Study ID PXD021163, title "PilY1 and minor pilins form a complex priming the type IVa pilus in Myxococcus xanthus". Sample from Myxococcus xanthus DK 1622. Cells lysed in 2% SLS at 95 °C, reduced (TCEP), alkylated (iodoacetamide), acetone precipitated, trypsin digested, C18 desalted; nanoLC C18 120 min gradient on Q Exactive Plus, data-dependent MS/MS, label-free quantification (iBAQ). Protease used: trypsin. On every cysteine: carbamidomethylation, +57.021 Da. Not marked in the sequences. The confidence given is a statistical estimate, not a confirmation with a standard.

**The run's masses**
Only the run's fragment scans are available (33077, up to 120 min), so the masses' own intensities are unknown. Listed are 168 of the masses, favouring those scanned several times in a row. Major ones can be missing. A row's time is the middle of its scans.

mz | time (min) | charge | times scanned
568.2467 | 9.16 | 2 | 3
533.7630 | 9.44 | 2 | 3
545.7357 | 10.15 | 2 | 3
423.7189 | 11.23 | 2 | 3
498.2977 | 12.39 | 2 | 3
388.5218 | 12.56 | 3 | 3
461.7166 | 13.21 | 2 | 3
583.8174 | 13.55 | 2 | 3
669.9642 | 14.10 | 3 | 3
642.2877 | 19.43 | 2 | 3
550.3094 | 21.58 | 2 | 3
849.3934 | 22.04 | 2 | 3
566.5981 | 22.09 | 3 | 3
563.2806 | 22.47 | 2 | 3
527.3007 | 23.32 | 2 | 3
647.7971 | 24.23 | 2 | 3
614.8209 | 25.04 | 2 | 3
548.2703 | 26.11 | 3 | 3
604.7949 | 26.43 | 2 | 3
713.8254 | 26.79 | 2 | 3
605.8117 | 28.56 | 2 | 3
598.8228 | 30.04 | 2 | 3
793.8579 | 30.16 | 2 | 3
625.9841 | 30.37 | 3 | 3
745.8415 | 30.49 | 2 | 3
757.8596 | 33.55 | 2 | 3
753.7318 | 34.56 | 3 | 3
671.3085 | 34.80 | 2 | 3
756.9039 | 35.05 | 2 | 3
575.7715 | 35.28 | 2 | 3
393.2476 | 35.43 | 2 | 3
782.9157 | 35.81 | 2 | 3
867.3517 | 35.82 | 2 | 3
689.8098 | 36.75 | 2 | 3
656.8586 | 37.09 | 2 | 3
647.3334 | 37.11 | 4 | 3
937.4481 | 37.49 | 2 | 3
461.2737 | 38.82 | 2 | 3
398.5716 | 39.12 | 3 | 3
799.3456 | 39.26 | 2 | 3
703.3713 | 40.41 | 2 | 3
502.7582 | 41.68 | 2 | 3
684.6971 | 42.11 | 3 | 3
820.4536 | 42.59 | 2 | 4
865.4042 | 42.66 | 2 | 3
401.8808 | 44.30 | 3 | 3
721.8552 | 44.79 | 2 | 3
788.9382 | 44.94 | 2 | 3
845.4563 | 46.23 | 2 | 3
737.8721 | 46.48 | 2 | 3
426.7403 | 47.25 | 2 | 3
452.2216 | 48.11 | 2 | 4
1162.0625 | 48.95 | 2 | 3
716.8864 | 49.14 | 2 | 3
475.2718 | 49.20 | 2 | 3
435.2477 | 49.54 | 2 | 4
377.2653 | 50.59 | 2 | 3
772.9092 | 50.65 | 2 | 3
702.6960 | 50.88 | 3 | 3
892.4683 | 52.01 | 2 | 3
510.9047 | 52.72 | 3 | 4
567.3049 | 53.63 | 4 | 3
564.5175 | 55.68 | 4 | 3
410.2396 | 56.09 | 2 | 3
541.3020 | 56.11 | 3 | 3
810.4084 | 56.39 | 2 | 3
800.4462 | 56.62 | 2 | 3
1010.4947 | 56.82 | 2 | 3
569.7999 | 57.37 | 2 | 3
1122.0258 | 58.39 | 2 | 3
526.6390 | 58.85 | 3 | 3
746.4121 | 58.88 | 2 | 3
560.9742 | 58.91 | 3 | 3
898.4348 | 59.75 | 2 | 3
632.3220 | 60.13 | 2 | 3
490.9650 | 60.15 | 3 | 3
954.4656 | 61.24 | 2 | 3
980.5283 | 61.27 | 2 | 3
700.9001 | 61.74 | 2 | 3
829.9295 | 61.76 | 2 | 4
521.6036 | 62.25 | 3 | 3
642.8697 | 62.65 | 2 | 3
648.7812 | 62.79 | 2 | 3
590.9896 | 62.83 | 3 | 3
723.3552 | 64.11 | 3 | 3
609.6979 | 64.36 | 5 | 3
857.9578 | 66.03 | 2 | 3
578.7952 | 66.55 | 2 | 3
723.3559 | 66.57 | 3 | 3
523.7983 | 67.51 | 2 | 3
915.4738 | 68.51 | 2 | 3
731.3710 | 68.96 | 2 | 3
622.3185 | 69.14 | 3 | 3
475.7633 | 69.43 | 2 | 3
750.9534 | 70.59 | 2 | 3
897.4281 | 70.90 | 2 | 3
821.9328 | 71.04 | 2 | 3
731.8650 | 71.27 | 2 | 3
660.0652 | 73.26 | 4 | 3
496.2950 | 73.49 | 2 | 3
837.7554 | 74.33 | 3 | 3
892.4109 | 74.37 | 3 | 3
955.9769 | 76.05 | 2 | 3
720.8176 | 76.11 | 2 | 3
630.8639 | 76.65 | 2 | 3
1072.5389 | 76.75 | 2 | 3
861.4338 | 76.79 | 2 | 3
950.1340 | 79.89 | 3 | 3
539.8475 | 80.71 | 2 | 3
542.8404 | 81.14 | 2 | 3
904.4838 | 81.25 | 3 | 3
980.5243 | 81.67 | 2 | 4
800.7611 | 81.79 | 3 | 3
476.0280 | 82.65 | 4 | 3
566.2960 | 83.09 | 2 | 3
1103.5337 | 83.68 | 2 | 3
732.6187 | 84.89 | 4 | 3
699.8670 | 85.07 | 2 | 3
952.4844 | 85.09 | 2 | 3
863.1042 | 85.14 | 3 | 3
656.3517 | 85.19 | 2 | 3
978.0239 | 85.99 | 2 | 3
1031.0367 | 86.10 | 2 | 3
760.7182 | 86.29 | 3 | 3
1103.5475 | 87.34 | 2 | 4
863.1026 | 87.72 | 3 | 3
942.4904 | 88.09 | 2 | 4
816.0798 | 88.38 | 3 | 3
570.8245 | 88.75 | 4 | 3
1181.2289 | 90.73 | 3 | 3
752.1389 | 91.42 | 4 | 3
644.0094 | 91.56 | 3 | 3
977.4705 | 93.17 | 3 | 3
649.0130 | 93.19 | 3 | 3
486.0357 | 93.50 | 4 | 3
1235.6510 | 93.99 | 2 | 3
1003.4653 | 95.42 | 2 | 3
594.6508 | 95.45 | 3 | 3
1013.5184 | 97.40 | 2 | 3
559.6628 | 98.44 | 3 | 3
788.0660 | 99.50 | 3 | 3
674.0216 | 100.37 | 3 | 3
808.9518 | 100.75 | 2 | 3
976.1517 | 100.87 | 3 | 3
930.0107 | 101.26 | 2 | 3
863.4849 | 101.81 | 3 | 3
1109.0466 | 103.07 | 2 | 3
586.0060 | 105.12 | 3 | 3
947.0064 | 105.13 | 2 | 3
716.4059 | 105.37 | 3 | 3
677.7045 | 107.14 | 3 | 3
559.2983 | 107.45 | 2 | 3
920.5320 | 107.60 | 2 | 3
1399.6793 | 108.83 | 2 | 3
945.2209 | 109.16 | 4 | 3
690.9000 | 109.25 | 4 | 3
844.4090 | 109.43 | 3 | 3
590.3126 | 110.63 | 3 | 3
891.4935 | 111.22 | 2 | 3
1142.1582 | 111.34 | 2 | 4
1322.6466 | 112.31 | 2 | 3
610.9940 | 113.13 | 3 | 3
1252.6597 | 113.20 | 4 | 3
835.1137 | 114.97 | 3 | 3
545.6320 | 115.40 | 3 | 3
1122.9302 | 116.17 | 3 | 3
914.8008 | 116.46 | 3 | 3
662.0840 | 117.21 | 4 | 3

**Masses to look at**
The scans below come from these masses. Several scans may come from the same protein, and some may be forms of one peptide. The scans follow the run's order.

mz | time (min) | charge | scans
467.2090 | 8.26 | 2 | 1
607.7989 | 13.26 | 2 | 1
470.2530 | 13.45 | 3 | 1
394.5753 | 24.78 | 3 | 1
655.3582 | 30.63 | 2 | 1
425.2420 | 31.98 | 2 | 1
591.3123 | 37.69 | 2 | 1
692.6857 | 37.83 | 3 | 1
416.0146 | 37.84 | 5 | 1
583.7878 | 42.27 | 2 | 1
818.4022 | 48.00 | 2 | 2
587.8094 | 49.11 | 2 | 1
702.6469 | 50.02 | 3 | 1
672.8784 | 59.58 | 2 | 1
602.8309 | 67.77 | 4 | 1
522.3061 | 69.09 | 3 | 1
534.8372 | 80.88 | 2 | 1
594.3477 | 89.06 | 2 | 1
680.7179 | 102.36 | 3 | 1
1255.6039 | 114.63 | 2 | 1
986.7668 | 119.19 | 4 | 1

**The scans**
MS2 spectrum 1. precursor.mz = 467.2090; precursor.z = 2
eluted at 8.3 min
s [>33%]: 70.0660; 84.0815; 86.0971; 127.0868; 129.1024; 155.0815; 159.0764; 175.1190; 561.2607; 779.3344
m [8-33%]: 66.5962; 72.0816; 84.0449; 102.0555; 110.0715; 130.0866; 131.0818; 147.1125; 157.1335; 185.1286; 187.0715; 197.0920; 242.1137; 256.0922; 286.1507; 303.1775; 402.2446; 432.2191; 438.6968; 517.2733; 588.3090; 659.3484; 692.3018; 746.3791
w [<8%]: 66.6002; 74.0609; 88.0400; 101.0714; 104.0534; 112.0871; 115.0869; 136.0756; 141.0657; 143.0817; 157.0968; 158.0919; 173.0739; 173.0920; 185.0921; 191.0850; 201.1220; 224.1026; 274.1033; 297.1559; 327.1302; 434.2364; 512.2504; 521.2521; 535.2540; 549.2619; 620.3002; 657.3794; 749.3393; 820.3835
Leading candidate: GPSMEEQR [0.99]
From: FHA domain/tetratricopeptide repeat protein (MXAN_5591, Q1D0U3)
Peak annotations: 70.0660 -> imm(P), 84.0449 -> imm(E-H2O), 101.0714 -> imm(Q), 102.0555 -> imm(E), 104.0534 -> imm(M), 112.0871 -> imm(R-NH3), 127.0868 -> a2, 155.0815 -> b2, 157.0968 -> int(PS-CO), 158.0919 -> y1-NH3, 175.1190 -> y1, 185.0921 -> int(PS), 224.1026 -> b3-H2O, 242.1137 -> b3, 286.1507 -> y2-NH3, 303.1775 -> y2, 432.2191 -> y3, 438.6968 -> y7 2+, 561.2607 -> y4, 692.3018 -> y5, 779.3344 -> y6

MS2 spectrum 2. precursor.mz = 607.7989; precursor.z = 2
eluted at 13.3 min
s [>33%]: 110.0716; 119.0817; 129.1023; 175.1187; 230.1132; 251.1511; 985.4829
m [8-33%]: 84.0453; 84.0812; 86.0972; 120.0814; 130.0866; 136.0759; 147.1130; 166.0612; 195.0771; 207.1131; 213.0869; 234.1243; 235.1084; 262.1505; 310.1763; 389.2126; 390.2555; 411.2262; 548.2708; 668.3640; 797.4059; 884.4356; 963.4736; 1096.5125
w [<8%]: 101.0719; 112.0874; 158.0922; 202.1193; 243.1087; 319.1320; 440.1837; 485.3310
Leading candidate: TQTSEGTVTYK [0.99]
From: Outer membrane lipoprotein carrier protein LolA (lolA, Q1DC93)
Peak annotations: 84.0453 -> imm(E-H2O), 84.0812 -> imm(K-NH3), 101.0719 -> imm(Q), 129.1023 -> y1-H2O, 130.0866 -> y1-NH3, 136.0759 -> imm(Y), 147.1130 -> y1, 202.1193 -> a2, 213.0869 -> b2-NH3, 230.1132 -> b2, 310.1763 -> y2, 411.2262 -> y3, 548.2708 -> y10-H2O 2+, 668.3640 -> y6, 797.4059 -> y7, 884.4356 -> y8, 985.4829 -> y9, 1096.5125 -> y10-NH3

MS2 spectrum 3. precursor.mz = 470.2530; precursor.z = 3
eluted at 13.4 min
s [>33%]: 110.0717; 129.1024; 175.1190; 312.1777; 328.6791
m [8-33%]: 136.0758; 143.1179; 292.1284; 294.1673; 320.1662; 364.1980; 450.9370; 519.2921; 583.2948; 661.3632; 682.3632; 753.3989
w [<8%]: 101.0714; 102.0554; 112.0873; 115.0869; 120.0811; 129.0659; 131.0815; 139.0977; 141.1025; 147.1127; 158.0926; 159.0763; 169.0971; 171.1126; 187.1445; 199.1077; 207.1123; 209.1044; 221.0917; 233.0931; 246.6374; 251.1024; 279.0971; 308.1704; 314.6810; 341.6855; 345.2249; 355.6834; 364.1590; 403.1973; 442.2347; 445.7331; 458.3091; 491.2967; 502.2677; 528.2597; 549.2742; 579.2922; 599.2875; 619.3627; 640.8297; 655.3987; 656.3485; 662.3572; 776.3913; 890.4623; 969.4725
Leading candidate: KGYAVHAVGVDHR [0.99]
From: Ribonuclease Z (rnz, Q1DEJ2)
Peak annotations: 110.0717 -> imm(H), 112.0873 -> imm(R-NH3), 136.0758 -> imm(Y), 143.1179 -> int(AV-CO), 158.0926 -> y1-NH3, 169.0971 -> b2-NH3, 171.1126 -> int(AV), 175.1190 -> y1, 209.1044 -> int(HA), 221.0917 -> int(GY), 292.1284 -> int(GYA), 294.1673 -> y2-H2O, 308.1704 -> int(AVH), 312.1777 -> y2, 320.1662 -> b6-NH3 2+, 328.6791 -> b6 2+, 341.6855 -> y6 2+, 355.6834 -> b7-NH3 2+, 364.1980 -> b7 2+, 403.1973 -> b4-NH3, 445.7331 -> y8 2+, 491.2967 -> a5, 502.2677 -> b5-NH3, 519.2921 -> b5, 583.2948 -> y5, 640.8297 -> y12 2+, 656.3485 -> b6, 682.3632 -> y6, 753.3989 -> y7, 890.4623 -> y8

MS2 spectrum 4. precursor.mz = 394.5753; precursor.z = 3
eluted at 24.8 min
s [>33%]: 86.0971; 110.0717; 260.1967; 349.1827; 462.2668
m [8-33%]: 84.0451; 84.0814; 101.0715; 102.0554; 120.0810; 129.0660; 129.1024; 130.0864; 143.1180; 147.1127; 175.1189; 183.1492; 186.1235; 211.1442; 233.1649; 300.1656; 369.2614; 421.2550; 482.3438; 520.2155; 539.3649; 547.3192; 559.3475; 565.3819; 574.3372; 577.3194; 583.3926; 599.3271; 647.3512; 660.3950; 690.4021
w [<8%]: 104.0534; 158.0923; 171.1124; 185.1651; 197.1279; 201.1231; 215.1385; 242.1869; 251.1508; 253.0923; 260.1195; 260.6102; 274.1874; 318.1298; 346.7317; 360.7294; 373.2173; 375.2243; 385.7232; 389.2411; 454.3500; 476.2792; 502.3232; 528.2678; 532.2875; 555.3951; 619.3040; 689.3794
Leading candidate: RLVLTHLSSR [0.99]
From: Ribonuclease Z (rnz, Q1DEJ2)
Peak annotations: 86.0971 -> imm(L/I), 110.0717 -> imm(H), 158.0923 -> y1-NH3, 175.1189 -> y1, 197.1279 -> int(LT-H2O), 201.1231 -> int(LS), 215.1385 -> int(LT), 233.1649 -> b4-NH3 2+, 251.1508 -> int(HL), 300.1656 -> y5 2+, 349.1827 -> y3, 360.7294 -> b6 2+, 369.2614 -> b3, 454.3500 -> a4, 462.2668 -> y4, 482.3438 -> b4, 555.3951 -> a5, 565.3819 -> b5-H2O, 583.3926 -> b5, 599.3271 -> y5

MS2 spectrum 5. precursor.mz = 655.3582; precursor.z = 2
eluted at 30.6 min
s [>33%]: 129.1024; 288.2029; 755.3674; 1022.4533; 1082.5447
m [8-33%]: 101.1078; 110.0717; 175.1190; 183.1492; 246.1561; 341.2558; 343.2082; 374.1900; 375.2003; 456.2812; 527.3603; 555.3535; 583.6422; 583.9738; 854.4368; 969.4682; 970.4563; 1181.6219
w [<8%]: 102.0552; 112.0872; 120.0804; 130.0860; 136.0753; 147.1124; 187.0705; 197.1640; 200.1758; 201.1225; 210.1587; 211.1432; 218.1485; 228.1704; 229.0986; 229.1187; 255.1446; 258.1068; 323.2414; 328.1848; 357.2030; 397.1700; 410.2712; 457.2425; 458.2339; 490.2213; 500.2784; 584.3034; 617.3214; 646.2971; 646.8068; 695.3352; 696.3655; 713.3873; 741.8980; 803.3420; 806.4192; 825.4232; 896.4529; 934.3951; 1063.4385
Leading candidate: KVLDVPAEDAPR [0.99]
From: FHA domain/tetratricopeptide repeat protein (MXAN_5591, Q1D0U3)
Peak annotations: 101.1078 -> a1, 102.0552 -> imm(E), 112.0872 -> imm(R-NH3), 175.1190 -> y1, 200.1758 -> a2, 210.1587 -> b2-H2O, 211.1432 -> b2-NH3, 228.1704 -> b2, 255.1446 -> y2-NH3, 323.2414 -> b3-H2O, 328.1848 -> int(VLD), 341.2558 -> b3, 343.2082 -> y3, 456.2812 -> b4, 458.2339 -> y4, 555.3535 -> b5, 755.3674 -> y7, 854.4368 -> y8, 969.4682 -> y9, 1082.5447 -> y10, 1181.6219 -> y11

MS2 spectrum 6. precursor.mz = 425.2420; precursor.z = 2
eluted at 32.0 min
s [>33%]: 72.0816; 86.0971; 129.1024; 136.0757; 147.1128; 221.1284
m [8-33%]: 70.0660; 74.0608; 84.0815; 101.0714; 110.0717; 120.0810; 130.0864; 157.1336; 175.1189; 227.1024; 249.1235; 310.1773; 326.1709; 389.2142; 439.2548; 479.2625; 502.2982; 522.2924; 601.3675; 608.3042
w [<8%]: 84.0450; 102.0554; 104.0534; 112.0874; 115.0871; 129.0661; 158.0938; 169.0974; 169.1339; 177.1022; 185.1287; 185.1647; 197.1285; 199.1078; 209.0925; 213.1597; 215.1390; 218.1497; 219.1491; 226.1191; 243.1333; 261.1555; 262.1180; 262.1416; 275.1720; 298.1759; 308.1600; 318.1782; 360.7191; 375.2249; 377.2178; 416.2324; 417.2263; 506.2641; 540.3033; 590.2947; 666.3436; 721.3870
Leading candidate: TFVLAGNK [0.90]
From: Outer membrane lipoprotein carrier protein LolA (lolA, Q1DC93)
Peak annotations: 72.0816 -> imm(V), 74.0608 -> a1, 84.0815 -> imm(K-NH3), 86.0971 -> imm(L/I), 120.0810 -> imm(F), 129.1024 -> y1-H2O, 130.0864 -> y1-NH3, 147.1128 -> y1, 157.1336 -> int(LA-CO), 185.1287 -> int(LA), 185.1647 -> int(VL-CO), 213.1597 -> int(VL), 221.1284 -> a2, 249.1235 -> b2, 261.1555 -> y2, 318.1782 -> y3, 389.2142 -> y4, 502.2982 -> y5, 601.3675 -> y6
Likely co-fragmented peptide: GALEGFGAK [z=2] - 129.0661 -> b2, 218.1497 -> y2, 275.1720 -> y3, 479.2625 -> y5, 608.3042 -> y6, 721.3870 -> y7

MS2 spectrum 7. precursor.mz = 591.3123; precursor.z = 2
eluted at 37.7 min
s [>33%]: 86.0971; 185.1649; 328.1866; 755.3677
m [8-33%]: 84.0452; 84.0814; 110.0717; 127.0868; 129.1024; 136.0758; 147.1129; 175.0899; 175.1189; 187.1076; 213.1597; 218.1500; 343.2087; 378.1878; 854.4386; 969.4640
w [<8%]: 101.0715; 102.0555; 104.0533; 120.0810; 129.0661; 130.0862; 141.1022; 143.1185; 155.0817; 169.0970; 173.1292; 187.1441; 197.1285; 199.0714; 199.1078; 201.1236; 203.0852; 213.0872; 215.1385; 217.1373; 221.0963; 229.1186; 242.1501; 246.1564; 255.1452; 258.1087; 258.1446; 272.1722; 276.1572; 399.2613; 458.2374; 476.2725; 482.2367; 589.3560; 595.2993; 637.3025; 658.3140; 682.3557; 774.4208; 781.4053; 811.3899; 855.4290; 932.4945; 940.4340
Compared with scan 5, this peptide measures about 128.09 Da lighter. Recurring here: scan 5's y1, y3, y4, y7, y8 and y9. Moved by the same mass: that scan's b3 to 213.1597 (b2 here), b4 to 328.1866 (b3 here).
Leading candidate: VLDVPAEDAPR [0.99]
From: FHA domain/tetratricopeptide repeat protein (MXAN_5591, Q1D0U3)
Peak annotations: 84.0452 -> imm(E-H2O), 86.0971 -> imm(L/I), 102.0555 -> imm(E), 141.1022 -> int(PA-CO), 169.0970 -> int(PA), 175.1189 -> y1, 185.1649 -> a2, 197.1285 -> int(VP), 201.1236 -> int(LD-CO), 213.1597 -> b2, 229.1186 -> int(LD), 255.1452 -> y2-NH3, 272.1722 -> y2, 328.1866 -> b3, 343.2087 -> y3, 378.1878 -> y7 2+, 458.2374 -> y4, 658.3140 -> y6, 755.3677 -> y7, 854.4386 -> y8, 969.4640 -> y9

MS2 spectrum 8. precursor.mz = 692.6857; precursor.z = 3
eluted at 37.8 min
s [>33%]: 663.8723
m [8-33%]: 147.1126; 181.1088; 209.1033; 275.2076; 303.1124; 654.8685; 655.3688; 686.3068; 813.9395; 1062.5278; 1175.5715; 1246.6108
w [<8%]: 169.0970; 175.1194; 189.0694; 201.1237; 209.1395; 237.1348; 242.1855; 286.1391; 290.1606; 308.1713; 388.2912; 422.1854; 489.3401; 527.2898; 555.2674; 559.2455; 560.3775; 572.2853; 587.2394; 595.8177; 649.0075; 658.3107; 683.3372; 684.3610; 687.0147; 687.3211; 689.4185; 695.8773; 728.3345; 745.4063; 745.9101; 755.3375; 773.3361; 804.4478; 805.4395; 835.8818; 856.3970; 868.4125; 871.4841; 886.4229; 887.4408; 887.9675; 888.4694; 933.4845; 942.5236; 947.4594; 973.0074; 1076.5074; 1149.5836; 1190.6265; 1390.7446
Leading candidate: MGNFHVSIKEEDEATLKK [0.99]
From: Antifreeze protein (MXAN_5582, Q1D0V2)
Peak annotations: 147.1126 -> y1, 189.0694 -> b2, 275.2076 -> y2, 303.1124 -> b3, 388.2912 -> y3, 489.3401 -> y4, 559.2455 -> a5, 560.3775 -> y5, 572.2853 -> b10 2+, 587.2394 -> b5, 595.8177 -> y10 2+, 649.0075 -> y17 3+, 658.3107 -> a6, 686.3068 -> b6, 687.0147 -> prec-NH3 3+, 689.4185 -> y6, 695.8773 -> y12 2+, 745.4063 -> y13 2+, 745.9101 -> y13 2+ iso1, 755.3375 -> b7-H2O, 773.3361 -> b7, 804.4478 -> y7, 813.9395 -> y14 2+, 835.8818 -> b15-H2O 2+, 868.4125 -> b8-H2O, 886.4229 -> b8, 933.4845 -> y8, 973.0074 -> y17 2+, 1062.5278 -> y9, 1190.6265 -> y10, 1390.7446 -> y12
Likely co-fragmented peptide: HAVECLEELGAR [z=2] - 175.1194 -> y1, 209.1033 -> b2, 308.1713 -> b3, 947.4594 -> y8, 1076.5074 -> y9, 1175.5715 -> y10, 1246.6108 -> y11

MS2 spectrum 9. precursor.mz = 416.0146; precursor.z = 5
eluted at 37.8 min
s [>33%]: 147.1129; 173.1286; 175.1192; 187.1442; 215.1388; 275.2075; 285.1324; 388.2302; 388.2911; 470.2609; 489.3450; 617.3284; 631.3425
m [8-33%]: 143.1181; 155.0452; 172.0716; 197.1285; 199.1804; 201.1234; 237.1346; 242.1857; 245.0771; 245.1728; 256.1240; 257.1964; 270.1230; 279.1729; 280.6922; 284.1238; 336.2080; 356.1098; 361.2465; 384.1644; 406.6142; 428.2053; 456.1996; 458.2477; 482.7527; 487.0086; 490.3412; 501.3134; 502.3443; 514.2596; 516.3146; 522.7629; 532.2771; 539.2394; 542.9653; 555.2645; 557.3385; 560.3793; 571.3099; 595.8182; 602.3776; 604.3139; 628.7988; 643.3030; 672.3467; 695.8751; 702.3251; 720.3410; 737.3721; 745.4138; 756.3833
The same neutral mass as scan 8, at another charge and at about the same time. Shared peaks include that scan's y1, y2, y3, y4, y5, y10 2+, y12 2+ and y13 2+.
Leading candidate: MGNFHVSIKEEDEATLKK [0.99]
From: Antifreeze protein (MXAN_5582, Q1D0V2)
Peak annotations: 147.1129 -> y1, 245.1728 -> y4 2+, 257.1964 -> y2-H2O, 275.2075 -> y2, 280.6922 -> y5 2+, 336.2080 -> y6-H2O 2+, 388.2911 -> y3, 456.1996 -> int(GNFH), 458.2477 -> y8-H2O 2+, 489.3450 -> y4, 522.7629 -> y9-H2O 2+, 542.9653 -> y14 3+, 560.3793 -> y5, 595.8182 -> y10 2+, 695.8751 -> y12 2+, 745.4138 -> y13 2+

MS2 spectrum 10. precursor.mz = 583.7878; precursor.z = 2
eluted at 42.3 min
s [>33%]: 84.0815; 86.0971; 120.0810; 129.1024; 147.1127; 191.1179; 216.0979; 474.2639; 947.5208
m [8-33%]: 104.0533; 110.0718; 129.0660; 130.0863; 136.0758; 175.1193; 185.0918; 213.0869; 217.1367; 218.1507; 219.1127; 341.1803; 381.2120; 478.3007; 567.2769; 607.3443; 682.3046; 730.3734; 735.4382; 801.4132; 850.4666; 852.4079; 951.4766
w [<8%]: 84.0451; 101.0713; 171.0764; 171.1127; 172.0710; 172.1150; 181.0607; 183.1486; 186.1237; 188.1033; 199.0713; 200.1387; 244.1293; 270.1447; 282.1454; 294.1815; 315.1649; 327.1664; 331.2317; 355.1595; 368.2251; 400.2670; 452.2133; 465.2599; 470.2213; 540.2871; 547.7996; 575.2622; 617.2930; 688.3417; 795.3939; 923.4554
Leading candidate: TNVGLDADSFK [0.99]
From: Outer membrane lipoprotein carrier protein LolA (lolA, Q1DC93)
Peak annotations: 84.0815 -> imm(K-NH3), 86.0971 -> imm(L/I), 120.0810 -> imm(F), 129.1024 -> y1-H2O, 130.0863 -> y1-NH3, 147.1127 -> y1, 188.1033 -> a2, 199.0713 -> b2-NH3, 216.0979 -> b2, 294.1815 -> y2, 315.1649 -> b3, 355.1595 -> b4-NH3, 381.2120 -> y3, 567.2769 -> y5, 682.3046 -> y6, 795.3939 -> y7, 852.4079 -> y8, 951.4766 -> y9

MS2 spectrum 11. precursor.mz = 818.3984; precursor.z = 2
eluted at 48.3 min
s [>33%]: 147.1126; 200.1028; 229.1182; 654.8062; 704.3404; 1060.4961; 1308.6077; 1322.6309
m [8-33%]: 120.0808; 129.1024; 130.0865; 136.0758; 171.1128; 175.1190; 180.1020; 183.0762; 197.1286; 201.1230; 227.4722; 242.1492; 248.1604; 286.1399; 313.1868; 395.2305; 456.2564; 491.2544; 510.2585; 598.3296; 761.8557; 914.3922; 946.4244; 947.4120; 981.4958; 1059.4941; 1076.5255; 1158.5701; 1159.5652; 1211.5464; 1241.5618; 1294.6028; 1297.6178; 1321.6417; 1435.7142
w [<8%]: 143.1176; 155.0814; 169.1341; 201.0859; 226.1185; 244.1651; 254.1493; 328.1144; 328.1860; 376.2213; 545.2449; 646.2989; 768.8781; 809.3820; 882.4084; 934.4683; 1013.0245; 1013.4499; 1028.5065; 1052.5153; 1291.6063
Leading candidate: LDVPDDTRVDDFTK [0.99]
From: Outer membrane lipoprotein carrier protein LolA (lolA, Q1DC93)
Peak annotations: 120.0808 -> imm(F), 129.1024 -> y1-H2O, 130.0865 -> y1-NH3, 147.1126 -> y1, 169.1341 -> int(VP-CO), 197.1286 -> int(VP), 201.1230 -> a2, 229.1182 -> b2, 248.1604 -> y2, 328.1144 -> int(PDD), 328.1860 -> b3, 395.2305 -> y3, 491.2544 -> y8 2+, 510.2585 -> y4, 646.2989 -> y11-NH3 2+, 654.8062 -> y11 2+, 704.3404 -> y12 2+, 761.8557 -> y13 2+, 981.4958 -> y8, 1211.5464 -> y10, 1241.5618 -> b11, 1308.6077 -> y11

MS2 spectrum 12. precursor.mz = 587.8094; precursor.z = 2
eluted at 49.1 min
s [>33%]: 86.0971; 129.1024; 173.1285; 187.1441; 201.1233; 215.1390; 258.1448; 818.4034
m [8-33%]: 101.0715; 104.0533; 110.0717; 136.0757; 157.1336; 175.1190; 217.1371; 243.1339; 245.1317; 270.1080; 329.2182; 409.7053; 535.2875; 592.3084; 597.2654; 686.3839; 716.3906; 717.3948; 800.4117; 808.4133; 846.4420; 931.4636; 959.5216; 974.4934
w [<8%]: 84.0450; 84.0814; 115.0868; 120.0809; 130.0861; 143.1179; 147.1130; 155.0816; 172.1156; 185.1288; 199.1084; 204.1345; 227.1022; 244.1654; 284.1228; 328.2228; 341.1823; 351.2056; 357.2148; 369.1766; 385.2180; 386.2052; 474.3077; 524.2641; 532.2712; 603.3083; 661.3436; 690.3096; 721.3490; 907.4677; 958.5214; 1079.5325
Leading candidate: SLGVPEGPSFGK [0.99]
From: Ribonuclease Z (rnz, Q1DEJ2)
Peak annotations: 84.0450 -> imm(E-H2O), 84.0814 -> imm(K-NH3), 86.0971 -> imm(L/I), 120.0809 -> imm(F), 129.1024 -> y1-H2O, 130.0861 -> y1-NH3, 147.1130 -> y1, 155.0816 -> int(GP), 173.1285 -> a2, 199.1084 -> int(PE-CO), 201.1233 -> b2, 204.1345 -> y2, 227.1022 -> int(PE), 258.1448 -> b3, 284.1228 -> int(PEG), 329.2182 -> a4, 351.2056 -> y3, 357.2148 -> b4, 409.7053 -> y8 2+, 535.2875 -> y5, 592.3084 -> y6, 721.3490 -> y7, 818.4034 -> y8, 974.4934 -> y10
Likely co-fragmented peptide: TILELAEQQK [z=2] - 215.1390 -> b2, 328.2228 -> b3, 532.2712 -> y4, 603.3083 -> y5, 716.3906 -> y6, 958.5214 -> y8

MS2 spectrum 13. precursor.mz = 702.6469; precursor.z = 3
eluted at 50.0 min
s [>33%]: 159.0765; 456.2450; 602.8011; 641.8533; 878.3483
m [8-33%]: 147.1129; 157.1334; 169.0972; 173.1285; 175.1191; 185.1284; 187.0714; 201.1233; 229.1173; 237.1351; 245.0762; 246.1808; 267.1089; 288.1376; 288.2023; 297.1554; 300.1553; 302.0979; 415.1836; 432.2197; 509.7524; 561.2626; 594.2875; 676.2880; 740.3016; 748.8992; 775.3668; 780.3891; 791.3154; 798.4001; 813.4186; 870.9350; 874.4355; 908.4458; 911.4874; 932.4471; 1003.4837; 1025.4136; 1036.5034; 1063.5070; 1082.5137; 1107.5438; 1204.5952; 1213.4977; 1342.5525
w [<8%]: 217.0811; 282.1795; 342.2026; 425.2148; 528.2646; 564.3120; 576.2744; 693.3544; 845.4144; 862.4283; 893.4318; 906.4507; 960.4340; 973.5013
Leading candidate: DADLLVHESTFSDDEQER [0.99]
From: Ribonuclease Z (rnz, Q1DEJ2)
Peak annotations: 159.0765 -> a2, 175.1191 -> y1, 187.0714 -> b2, 300.1553 -> int(ADL), 302.0979 -> b3, 342.2026 -> int(DLL), 415.1836 -> b4, 432.2197 -> y3, 528.2646 -> b5, 561.2626 -> y4, 676.2880 -> y5, 740.3016 -> y12 2+, 791.3154 -> y6, 878.3483 -> y7, 893.4318 -> b8, 960.4340 -> y16 2+, 1025.4136 -> y8, 1063.5070 -> b10-H2O, 1213.4977 -> y10
Likely co-fragmented peptide: KPAENVDEQALIDAGVPPDK [z=3] - 147.1129 -> y1, 456.2450 -> y4, 798.4001 -> y8, 911.4874 -> y9, 1082.5137 -> b10

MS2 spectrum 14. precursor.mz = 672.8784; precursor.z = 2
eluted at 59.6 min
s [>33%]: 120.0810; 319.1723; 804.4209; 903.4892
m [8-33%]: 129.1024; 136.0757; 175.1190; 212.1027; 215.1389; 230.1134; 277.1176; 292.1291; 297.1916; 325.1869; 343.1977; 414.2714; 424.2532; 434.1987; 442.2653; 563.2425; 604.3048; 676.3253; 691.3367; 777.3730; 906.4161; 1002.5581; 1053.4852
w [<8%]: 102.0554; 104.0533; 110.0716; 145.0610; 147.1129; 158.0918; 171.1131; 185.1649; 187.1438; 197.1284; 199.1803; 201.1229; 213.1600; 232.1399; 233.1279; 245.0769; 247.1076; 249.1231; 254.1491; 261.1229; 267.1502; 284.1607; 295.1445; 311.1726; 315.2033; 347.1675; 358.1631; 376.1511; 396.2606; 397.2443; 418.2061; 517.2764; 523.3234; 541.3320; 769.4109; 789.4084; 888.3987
Leading candidate: AGTLVVISSVAGDR [0.99]
From: Oxidoreductase, short-chain dehydrogenase/reductase family (MXAN_6631, Q1CXX4)
Peak annotations: 158.0918 -> y1-NH3, 175.1190 -> y1, 212.1027 -> b3-H2O, 230.1134 -> b3, 315.2033 -> a4, 325.1869 -> b4-H2O, 343.1977 -> b4, 347.1675 -> y3, 414.2714 -> a5, 418.2061 -> y4, 424.2532 -> b5-H2O, 442.2653 -> b5, 517.2764 -> y5, 523.3234 -> b6-H2O, 541.3320 -> b6, 604.3048 -> y6, 691.3367 -> y7, 804.4209 -> y8, 903.4892 -> y9, 1002.5581 -> y10

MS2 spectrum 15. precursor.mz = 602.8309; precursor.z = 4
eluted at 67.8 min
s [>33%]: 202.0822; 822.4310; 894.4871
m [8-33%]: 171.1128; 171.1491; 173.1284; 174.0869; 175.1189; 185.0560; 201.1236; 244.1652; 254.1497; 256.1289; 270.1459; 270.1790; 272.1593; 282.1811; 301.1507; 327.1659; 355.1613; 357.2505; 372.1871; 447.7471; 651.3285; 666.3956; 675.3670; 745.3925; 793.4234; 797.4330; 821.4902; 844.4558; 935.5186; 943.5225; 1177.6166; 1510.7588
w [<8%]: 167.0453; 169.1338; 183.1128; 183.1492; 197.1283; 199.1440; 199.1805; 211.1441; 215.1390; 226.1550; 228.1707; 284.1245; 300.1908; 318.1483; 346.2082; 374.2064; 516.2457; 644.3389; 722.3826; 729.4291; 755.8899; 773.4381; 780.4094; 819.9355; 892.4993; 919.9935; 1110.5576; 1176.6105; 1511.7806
Leading candidate: SNVAVVTVKPGFVDTPMTAHLPK [0.99]
From: Oxidoreductase, short-chain dehydrogenase/reductase family (MXAN_6631, Q1CXX4)
Peak annotations: 171.1128 -> int(VA), 171.1491 -> int(VV-CO), 173.1284 -> int(VT-CO), 174.0869 -> a2, 183.1128 -> int(VT-H2O), 183.1492 -> int(LP-CO), 185.0560 -> b2-NH3, 199.1440 -> int(VV), 201.1236 -> int(VT), 202.0822 -> b2, 211.1441 -> int(LP), 226.1550 -> y2-H2O, 228.1707 -> int(VK), 244.1652 -> y2, 270.1790 -> int(VAV), 282.1811 -> int(VVT-H2O), 284.1245 -> b3-NH3, 300.1908 -> int(VVT), 301.1507 -> b3, 355.1613 -> b4-NH3, 357.2505 -> y3, 372.1871 -> b4, 447.7471 -> y8 2+, 516.2457 -> int(PGFVD), 651.3285 -> int(PMTAHL), 666.3956 -> y6, 722.3826 -> b21 3+, 755.8899 -> y14 2+, 780.4094 -> y7-NH3, 797.4330 -> y7, 819.9355 -> y15 2+, 894.4871 -> y8, 919.9935 -> y17 2+, 1110.5576 -> y10, 1510.7588 -> y14

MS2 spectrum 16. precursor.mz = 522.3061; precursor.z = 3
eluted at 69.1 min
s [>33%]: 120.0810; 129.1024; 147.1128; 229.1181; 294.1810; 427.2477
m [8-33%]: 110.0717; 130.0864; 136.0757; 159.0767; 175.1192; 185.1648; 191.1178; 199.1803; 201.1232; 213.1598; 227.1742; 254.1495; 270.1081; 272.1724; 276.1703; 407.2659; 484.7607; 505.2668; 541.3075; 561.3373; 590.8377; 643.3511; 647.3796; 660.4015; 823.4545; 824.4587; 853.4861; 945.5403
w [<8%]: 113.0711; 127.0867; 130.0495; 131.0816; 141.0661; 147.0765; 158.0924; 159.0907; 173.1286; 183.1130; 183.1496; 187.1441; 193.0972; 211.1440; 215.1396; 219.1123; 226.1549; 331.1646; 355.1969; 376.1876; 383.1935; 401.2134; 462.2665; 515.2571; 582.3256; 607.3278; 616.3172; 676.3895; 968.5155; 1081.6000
Leading candidate: GTLLVLDPLKNEPR [0.99]
From: Outer membrane lipoprotein carrier protein LolA (lolA, Q1DC93)
Peak annotations: 131.0816 -> a2, 141.0661 -> b2-H2O, 158.0924 -> y1-NH3, 159.0767 -> b2, 175.1192 -> y1, 254.1495 -> b3-H2O, 272.1724 -> y2, 401.2134 -> y3, 427.2477 -> y7 2+, 484.7607 -> y8 2+, 515.2571 -> y4, 541.3075 -> y9 2+, 582.3256 -> y10-NH3 2+, 590.8377 -> y10 2+, 643.3511 -> y5, 647.3796 -> b12 2+, 853.4861 -> y7, 968.5155 -> y8, 1081.6000 -> y9

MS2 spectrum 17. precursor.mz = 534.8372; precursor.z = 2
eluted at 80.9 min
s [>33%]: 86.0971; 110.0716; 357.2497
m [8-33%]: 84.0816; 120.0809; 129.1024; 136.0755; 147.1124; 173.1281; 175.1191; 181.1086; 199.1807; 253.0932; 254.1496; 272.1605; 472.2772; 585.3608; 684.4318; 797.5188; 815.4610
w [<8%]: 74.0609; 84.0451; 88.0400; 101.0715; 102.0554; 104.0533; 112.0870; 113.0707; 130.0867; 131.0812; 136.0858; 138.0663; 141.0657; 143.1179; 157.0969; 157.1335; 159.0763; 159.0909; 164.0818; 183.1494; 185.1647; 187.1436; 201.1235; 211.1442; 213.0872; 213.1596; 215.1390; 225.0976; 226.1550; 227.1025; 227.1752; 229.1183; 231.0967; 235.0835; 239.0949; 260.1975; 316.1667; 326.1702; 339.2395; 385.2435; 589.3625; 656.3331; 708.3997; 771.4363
Relative to scan 16, the neutral mass is about 496.24 Da lighter. Shared peaks include that scan's b2. Moved by the same mass: scan 16's y5 to 147.1124 (y1 here), y7 to 357.2497 (y3 here), y8 to 472.2772 (y4 here), y9 to 585.3608 (y5 here).
Leading candidate: GTLLVLDPLK [0.99]
From: Outer membrane lipoprotein carrier protein LolA (lolA, Q1DC93)
Peak annotations: 74.0609 -> imm(T), 84.0816 -> imm(K-NH3), 86.0971 -> imm(L/I), 88.0400 -> imm(D), 129.1024 -> y1-H2O, 130.0867 -> y1-NH3, 131.0812 -> a2, 141.0657 -> b2-H2O, 147.1124 -> y1, 159.0763 -> b2, 183.1494 -> int(PL-CO), 185.1647 -> int(LV-CO), 187.1436 -> int(TL-CO), 199.1807 -> int(LL-CO), 201.1235 -> int(LD-CO), 211.1442 -> int(PL), 213.0872 -> int(DP), 213.1596 -> int(LV), 215.1390 -> int(TL), 227.1752 -> int(LL), 229.1183 -> int(LD), 254.1496 -> b3-H2O, 260.1975 -> y2, 272.1605 -> b3, 326.1702 -> int(LDP), 339.2395 -> y3-H2O, 357.2497 -> y3, 385.2435 -> b4, 472.2772 -> y4, 585.3608 -> y5, 684.4318 -> y6, 797.5188 -> y7

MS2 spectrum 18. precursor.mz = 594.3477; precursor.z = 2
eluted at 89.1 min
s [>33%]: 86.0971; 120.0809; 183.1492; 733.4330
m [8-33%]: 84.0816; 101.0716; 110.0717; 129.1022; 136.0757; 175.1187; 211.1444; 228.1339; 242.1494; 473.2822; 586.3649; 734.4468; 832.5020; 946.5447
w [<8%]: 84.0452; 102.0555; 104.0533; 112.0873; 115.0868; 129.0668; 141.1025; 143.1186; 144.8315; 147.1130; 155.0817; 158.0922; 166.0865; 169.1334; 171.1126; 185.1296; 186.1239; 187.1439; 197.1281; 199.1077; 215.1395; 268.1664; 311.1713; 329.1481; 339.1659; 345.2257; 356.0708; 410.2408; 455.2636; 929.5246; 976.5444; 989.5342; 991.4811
Leading candidate: GALNVFLQGLR [0.99]
From: Oxidoreductase, short-chain dehydrogenase/reductase family (MXAN_6631, Q1CXX4)
Peak annotations: 84.0452 -> imm(Q-NH3), 86.0971 -> imm(L/I), 101.0716 -> a2, 112.0873 -> imm(R-NH3), 120.0809 -> imm(F), 129.0668 -> b2, 143.1186 -> int(GL-CO), 158.0922 -> y1-NH3, 171.1126 -> int(GL), 175.1187 -> y1, 185.1296 -> int(AL), 228.1339 -> int(LN), 242.1494 -> b3, 339.1659 -> b4-NH3, 345.2257 -> y3, 455.2636 -> b5, 473.2822 -> y4, 586.3649 -> y5, 733.4330 -> y6, 832.5020 -> y7, 929.5246 -> y8-NH3, 946.5447 -> y8

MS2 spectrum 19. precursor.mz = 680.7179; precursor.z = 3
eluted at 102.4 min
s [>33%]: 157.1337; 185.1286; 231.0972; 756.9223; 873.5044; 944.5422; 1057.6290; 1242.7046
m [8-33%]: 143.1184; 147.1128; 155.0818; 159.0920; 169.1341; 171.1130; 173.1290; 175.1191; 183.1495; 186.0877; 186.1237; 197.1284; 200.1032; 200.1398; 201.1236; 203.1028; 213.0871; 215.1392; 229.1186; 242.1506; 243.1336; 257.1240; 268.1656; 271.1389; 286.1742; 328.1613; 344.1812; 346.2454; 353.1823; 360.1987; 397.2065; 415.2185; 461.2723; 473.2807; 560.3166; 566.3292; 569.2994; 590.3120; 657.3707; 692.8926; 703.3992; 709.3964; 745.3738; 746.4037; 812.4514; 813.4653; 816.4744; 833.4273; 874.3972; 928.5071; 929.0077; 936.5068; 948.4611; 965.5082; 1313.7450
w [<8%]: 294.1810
Leading candidate: ALTELGAAAGQLAGLIEDAKK [0.99]
From: Mce family protein (MXAN_0251, Q1DFP1)
Peak annotations: 143.1184 -> int(LG-CO), 147.1128 -> y1, 157.1337 -> a2, 171.1130 -> int(LG), 185.1286 -> b2, 186.0877 -> int(GQ), 197.1284 -> int(LT-H2O), 200.1032 -> int(GAA), 200.1398 -> int(AK), 203.1028 -> int(TE-CO), 213.0871 -> int(TE-H2O), 215.1392 -> int(LT), 231.0972 -> int(TE), 242.1506 -> int(QL), 243.1336 -> int(EL), 257.1240 -> int(AGQ), 268.1656 -> b3-H2O, 271.1389 -> int(GAAA), 286.1742 -> b3, 328.1613 -> int(AAGQ), 344.1812 -> int(LTE), 346.2454 -> y3, 397.2065 -> b4-H2O, 415.2185 -> b4, 461.2723 -> y4, 590.3120 -> y5, 657.3707 -> y13 2+, 692.8926 -> y14 2+, 703.3992 -> y6, 756.9223 -> y16 2+, 813.4653 -> y17 2+, 873.5044 -> y8, 928.5071 -> y19 2+, 929.0077 -> y19 2+ iso1, 944.5422 -> y9, 965.5082 -> b11-H2O, 1057.6290 -> y10, 1242.7046 -> y12, 1313.7450 -> y13

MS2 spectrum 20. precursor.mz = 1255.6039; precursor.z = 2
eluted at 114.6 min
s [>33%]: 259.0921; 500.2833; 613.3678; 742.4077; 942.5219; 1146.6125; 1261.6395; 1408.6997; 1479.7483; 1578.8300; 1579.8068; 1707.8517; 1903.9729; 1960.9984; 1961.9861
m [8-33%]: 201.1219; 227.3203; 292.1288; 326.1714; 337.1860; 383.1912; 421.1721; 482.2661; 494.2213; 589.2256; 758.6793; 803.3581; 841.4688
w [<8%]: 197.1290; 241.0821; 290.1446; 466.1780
Leading candidate: EEYQGPVEVAFDGFTVELPLRD [0.99]
From: Ribonuclease Z (rnz, Q1DEJ2)
Peak annotations: 197.1290 -> int(PV), 201.1219 -> int(TV), 241.0821 -> b2-H2O, 259.0921 -> b2, 290.1446 -> y2, 292.1288 -> int(YQ), 326.1714 -> int(PVE), 383.1912 -> int(GPVE), 421.1721 -> int(EYQ), 482.2661 -> y4-H2O, 500.2833 -> y4, 589.2256 -> b5-H2O, 613.3678 -> y5, 742.4077 -> y6, 803.3581 -> b7, 841.4688 -> y7, 942.5219 -> y8, 1146.6125 -> y10, 1261.6395 -> y11, 1408.6997 -> y12, 1479.7483 -> y13, 1578.8300 -> y14, 1707.8517 -> y15, 1903.9729 -> y17, 1960.9984 -> y18, 1961.9861 -> y18 iso1

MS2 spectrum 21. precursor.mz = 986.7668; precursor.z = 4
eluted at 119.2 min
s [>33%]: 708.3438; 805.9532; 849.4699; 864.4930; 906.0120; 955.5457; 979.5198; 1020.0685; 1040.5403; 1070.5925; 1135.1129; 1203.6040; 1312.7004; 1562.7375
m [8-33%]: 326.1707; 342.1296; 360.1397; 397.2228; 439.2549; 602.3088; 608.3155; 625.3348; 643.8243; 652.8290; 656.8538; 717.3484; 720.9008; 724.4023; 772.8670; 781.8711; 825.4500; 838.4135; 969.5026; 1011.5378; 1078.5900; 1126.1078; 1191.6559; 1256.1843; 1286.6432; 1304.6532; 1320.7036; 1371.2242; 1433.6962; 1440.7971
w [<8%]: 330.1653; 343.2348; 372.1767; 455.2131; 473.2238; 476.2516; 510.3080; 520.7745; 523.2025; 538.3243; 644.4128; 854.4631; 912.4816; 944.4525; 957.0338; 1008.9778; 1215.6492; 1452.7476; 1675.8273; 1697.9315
Leading candidate: PWLLDVTSGAYTEEIETEVISGLKPHVDGYGLTVVR [0.75]
Peak annotations: 330.1653 -> int(TEV), 342.1296 -> int(TEE-H2O), 360.1397 -> int(TEE), 372.1767 -> int(EEI), 397.2228 -> b3, 473.2238 -> int(TEEI), 510.3080 -> b4, 523.2025 -> int(YTEE), 625.3348 -> b5, 644.4128 -> y6, 656.8538 -> y12 2+, 720.9008 -> y13 2+, 724.4023 -> b6, 805.9532 -> y15 2+, 825.4500 -> b7, 849.4699 -> y16 2+, 864.4930 -> y8, 906.0120 -> y17 2+, 912.4816 -> b8, 955.5457 -> y18 2+, 969.5026 -> b9, 979.5198 -> y9, 1020.0685 -> y19 2+, 1040.5403 -> b10, 1070.5925 -> y20 2+, 1078.5900 -> y10, 1126.1078 -> y21-H2O 2+, 1135.1129 -> y21 2+, 1191.6559 -> y22 2+, 1203.6040 -> b11, 1215.6492 -> y11, 1256.1843 -> y23 2+, 1286.6432 -> b12-H2O, 1304.6532 -> b12, 1312.7004 -> y12, 1320.7036 -> y24 2+, 1371.2242 -> y25 2+, 1433.6962 -> b13, 1440.7971 -> y13, 1452.7476 -> y26 2+, 1562.7375 -> b14, 1675.8273 -> b15, 1697.9315 -> y16

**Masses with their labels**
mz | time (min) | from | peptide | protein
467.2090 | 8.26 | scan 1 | GPSMEEQR | FHA domain/tetratricopeptide repeat protein (Q1D0U3)
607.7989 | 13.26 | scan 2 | TQTSEGTVTYK | lolA
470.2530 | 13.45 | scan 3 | KGYAVHAVGVDHR | rnz
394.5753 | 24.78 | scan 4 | RLVLTHLSSR | rnz
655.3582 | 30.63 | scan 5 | KVLDVPAEDAPR | FHA domain/tetratricopeptide repeat protein (Q1D0U3)
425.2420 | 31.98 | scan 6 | TFVLAGNK | lolA
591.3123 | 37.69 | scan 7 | VLDVPAEDAPR | FHA domain/tetratricopeptide repeat protein (Q1D0U3)
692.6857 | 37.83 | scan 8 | MGNFHVSIKEEDEATLKK | Antifreeze protein (Q1D0V2)
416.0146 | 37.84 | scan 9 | MGNFHVSIKEEDEATLKK | Antifreeze protein (Q1D0V2)
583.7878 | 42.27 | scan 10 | TNVGLDADSFK | lolA
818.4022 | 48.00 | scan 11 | LDVPDDTRVDDFTK | lolA
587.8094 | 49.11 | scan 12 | SLGVPEGPSFGK | rnz
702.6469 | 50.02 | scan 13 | DADLLVHESTFSDDEQER | rnz
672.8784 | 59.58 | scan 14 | AGTLVVISSVAGDR | Oxidoreductase, short-chain dehydrogenase/reductase family (Q1CXX4)
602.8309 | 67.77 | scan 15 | SNVAVVTVKPGFVDTPMTAHLPK | Oxidoreductase, short-chain dehydrogenase/reductase family (Q1CXX4)
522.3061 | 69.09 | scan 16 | GTLLVLDPLKNEPR | lolA
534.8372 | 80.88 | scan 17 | GTLLVLDPLK | lolA
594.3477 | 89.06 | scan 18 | GALNVFLQGLR | Oxidoreductase, short-chain dehydrogenase/reductase family (Q1CXX4)
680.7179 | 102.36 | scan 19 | ALTELGAAAGQLAGLIEDAKK | Mce family protein (Q1DFP1)
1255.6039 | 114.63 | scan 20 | EEYQGPVEVAFDGFTVELPLRD | rnz
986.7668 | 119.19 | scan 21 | PWLLDVTSGAYTEEIETEVISGLKPHVDGYGLTVVR (uncertain) | -

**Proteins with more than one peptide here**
- Scans 1, 5 and 7: 3 peptides of FHA domain/tetratricopeptide repeat protein (MXAN_5591, Q1D0U3). These scans cover residues 163-174 and 364-371 of its 574 residues.
- Scans 2, 6, 10, 11, 16 and 17: 6 peptides of Outer membrane lipoprotein carrier protein LolA (lolA, Q1DC93). These scans cover residues 58-68, 84-91, 141-154 and 191-215 of its 219 residues.
- Scans 3, 4, 12, 13 and 20: 5 peptides of Ribonuclease Z (rnz, Q1DEJ2). These scans cover residues 128-140, 164-175, 223-240, 263-272 and 286-307 of its 307 residues.
- Scans 14, 15 and 18: 3 peptides of Oxidoreductase, short-chain dehydrogenase/reductase family (MXAN_6631, Q1CXX4). These scans cover residues 130-143, 156-166 and 172-194 of its 245 residues.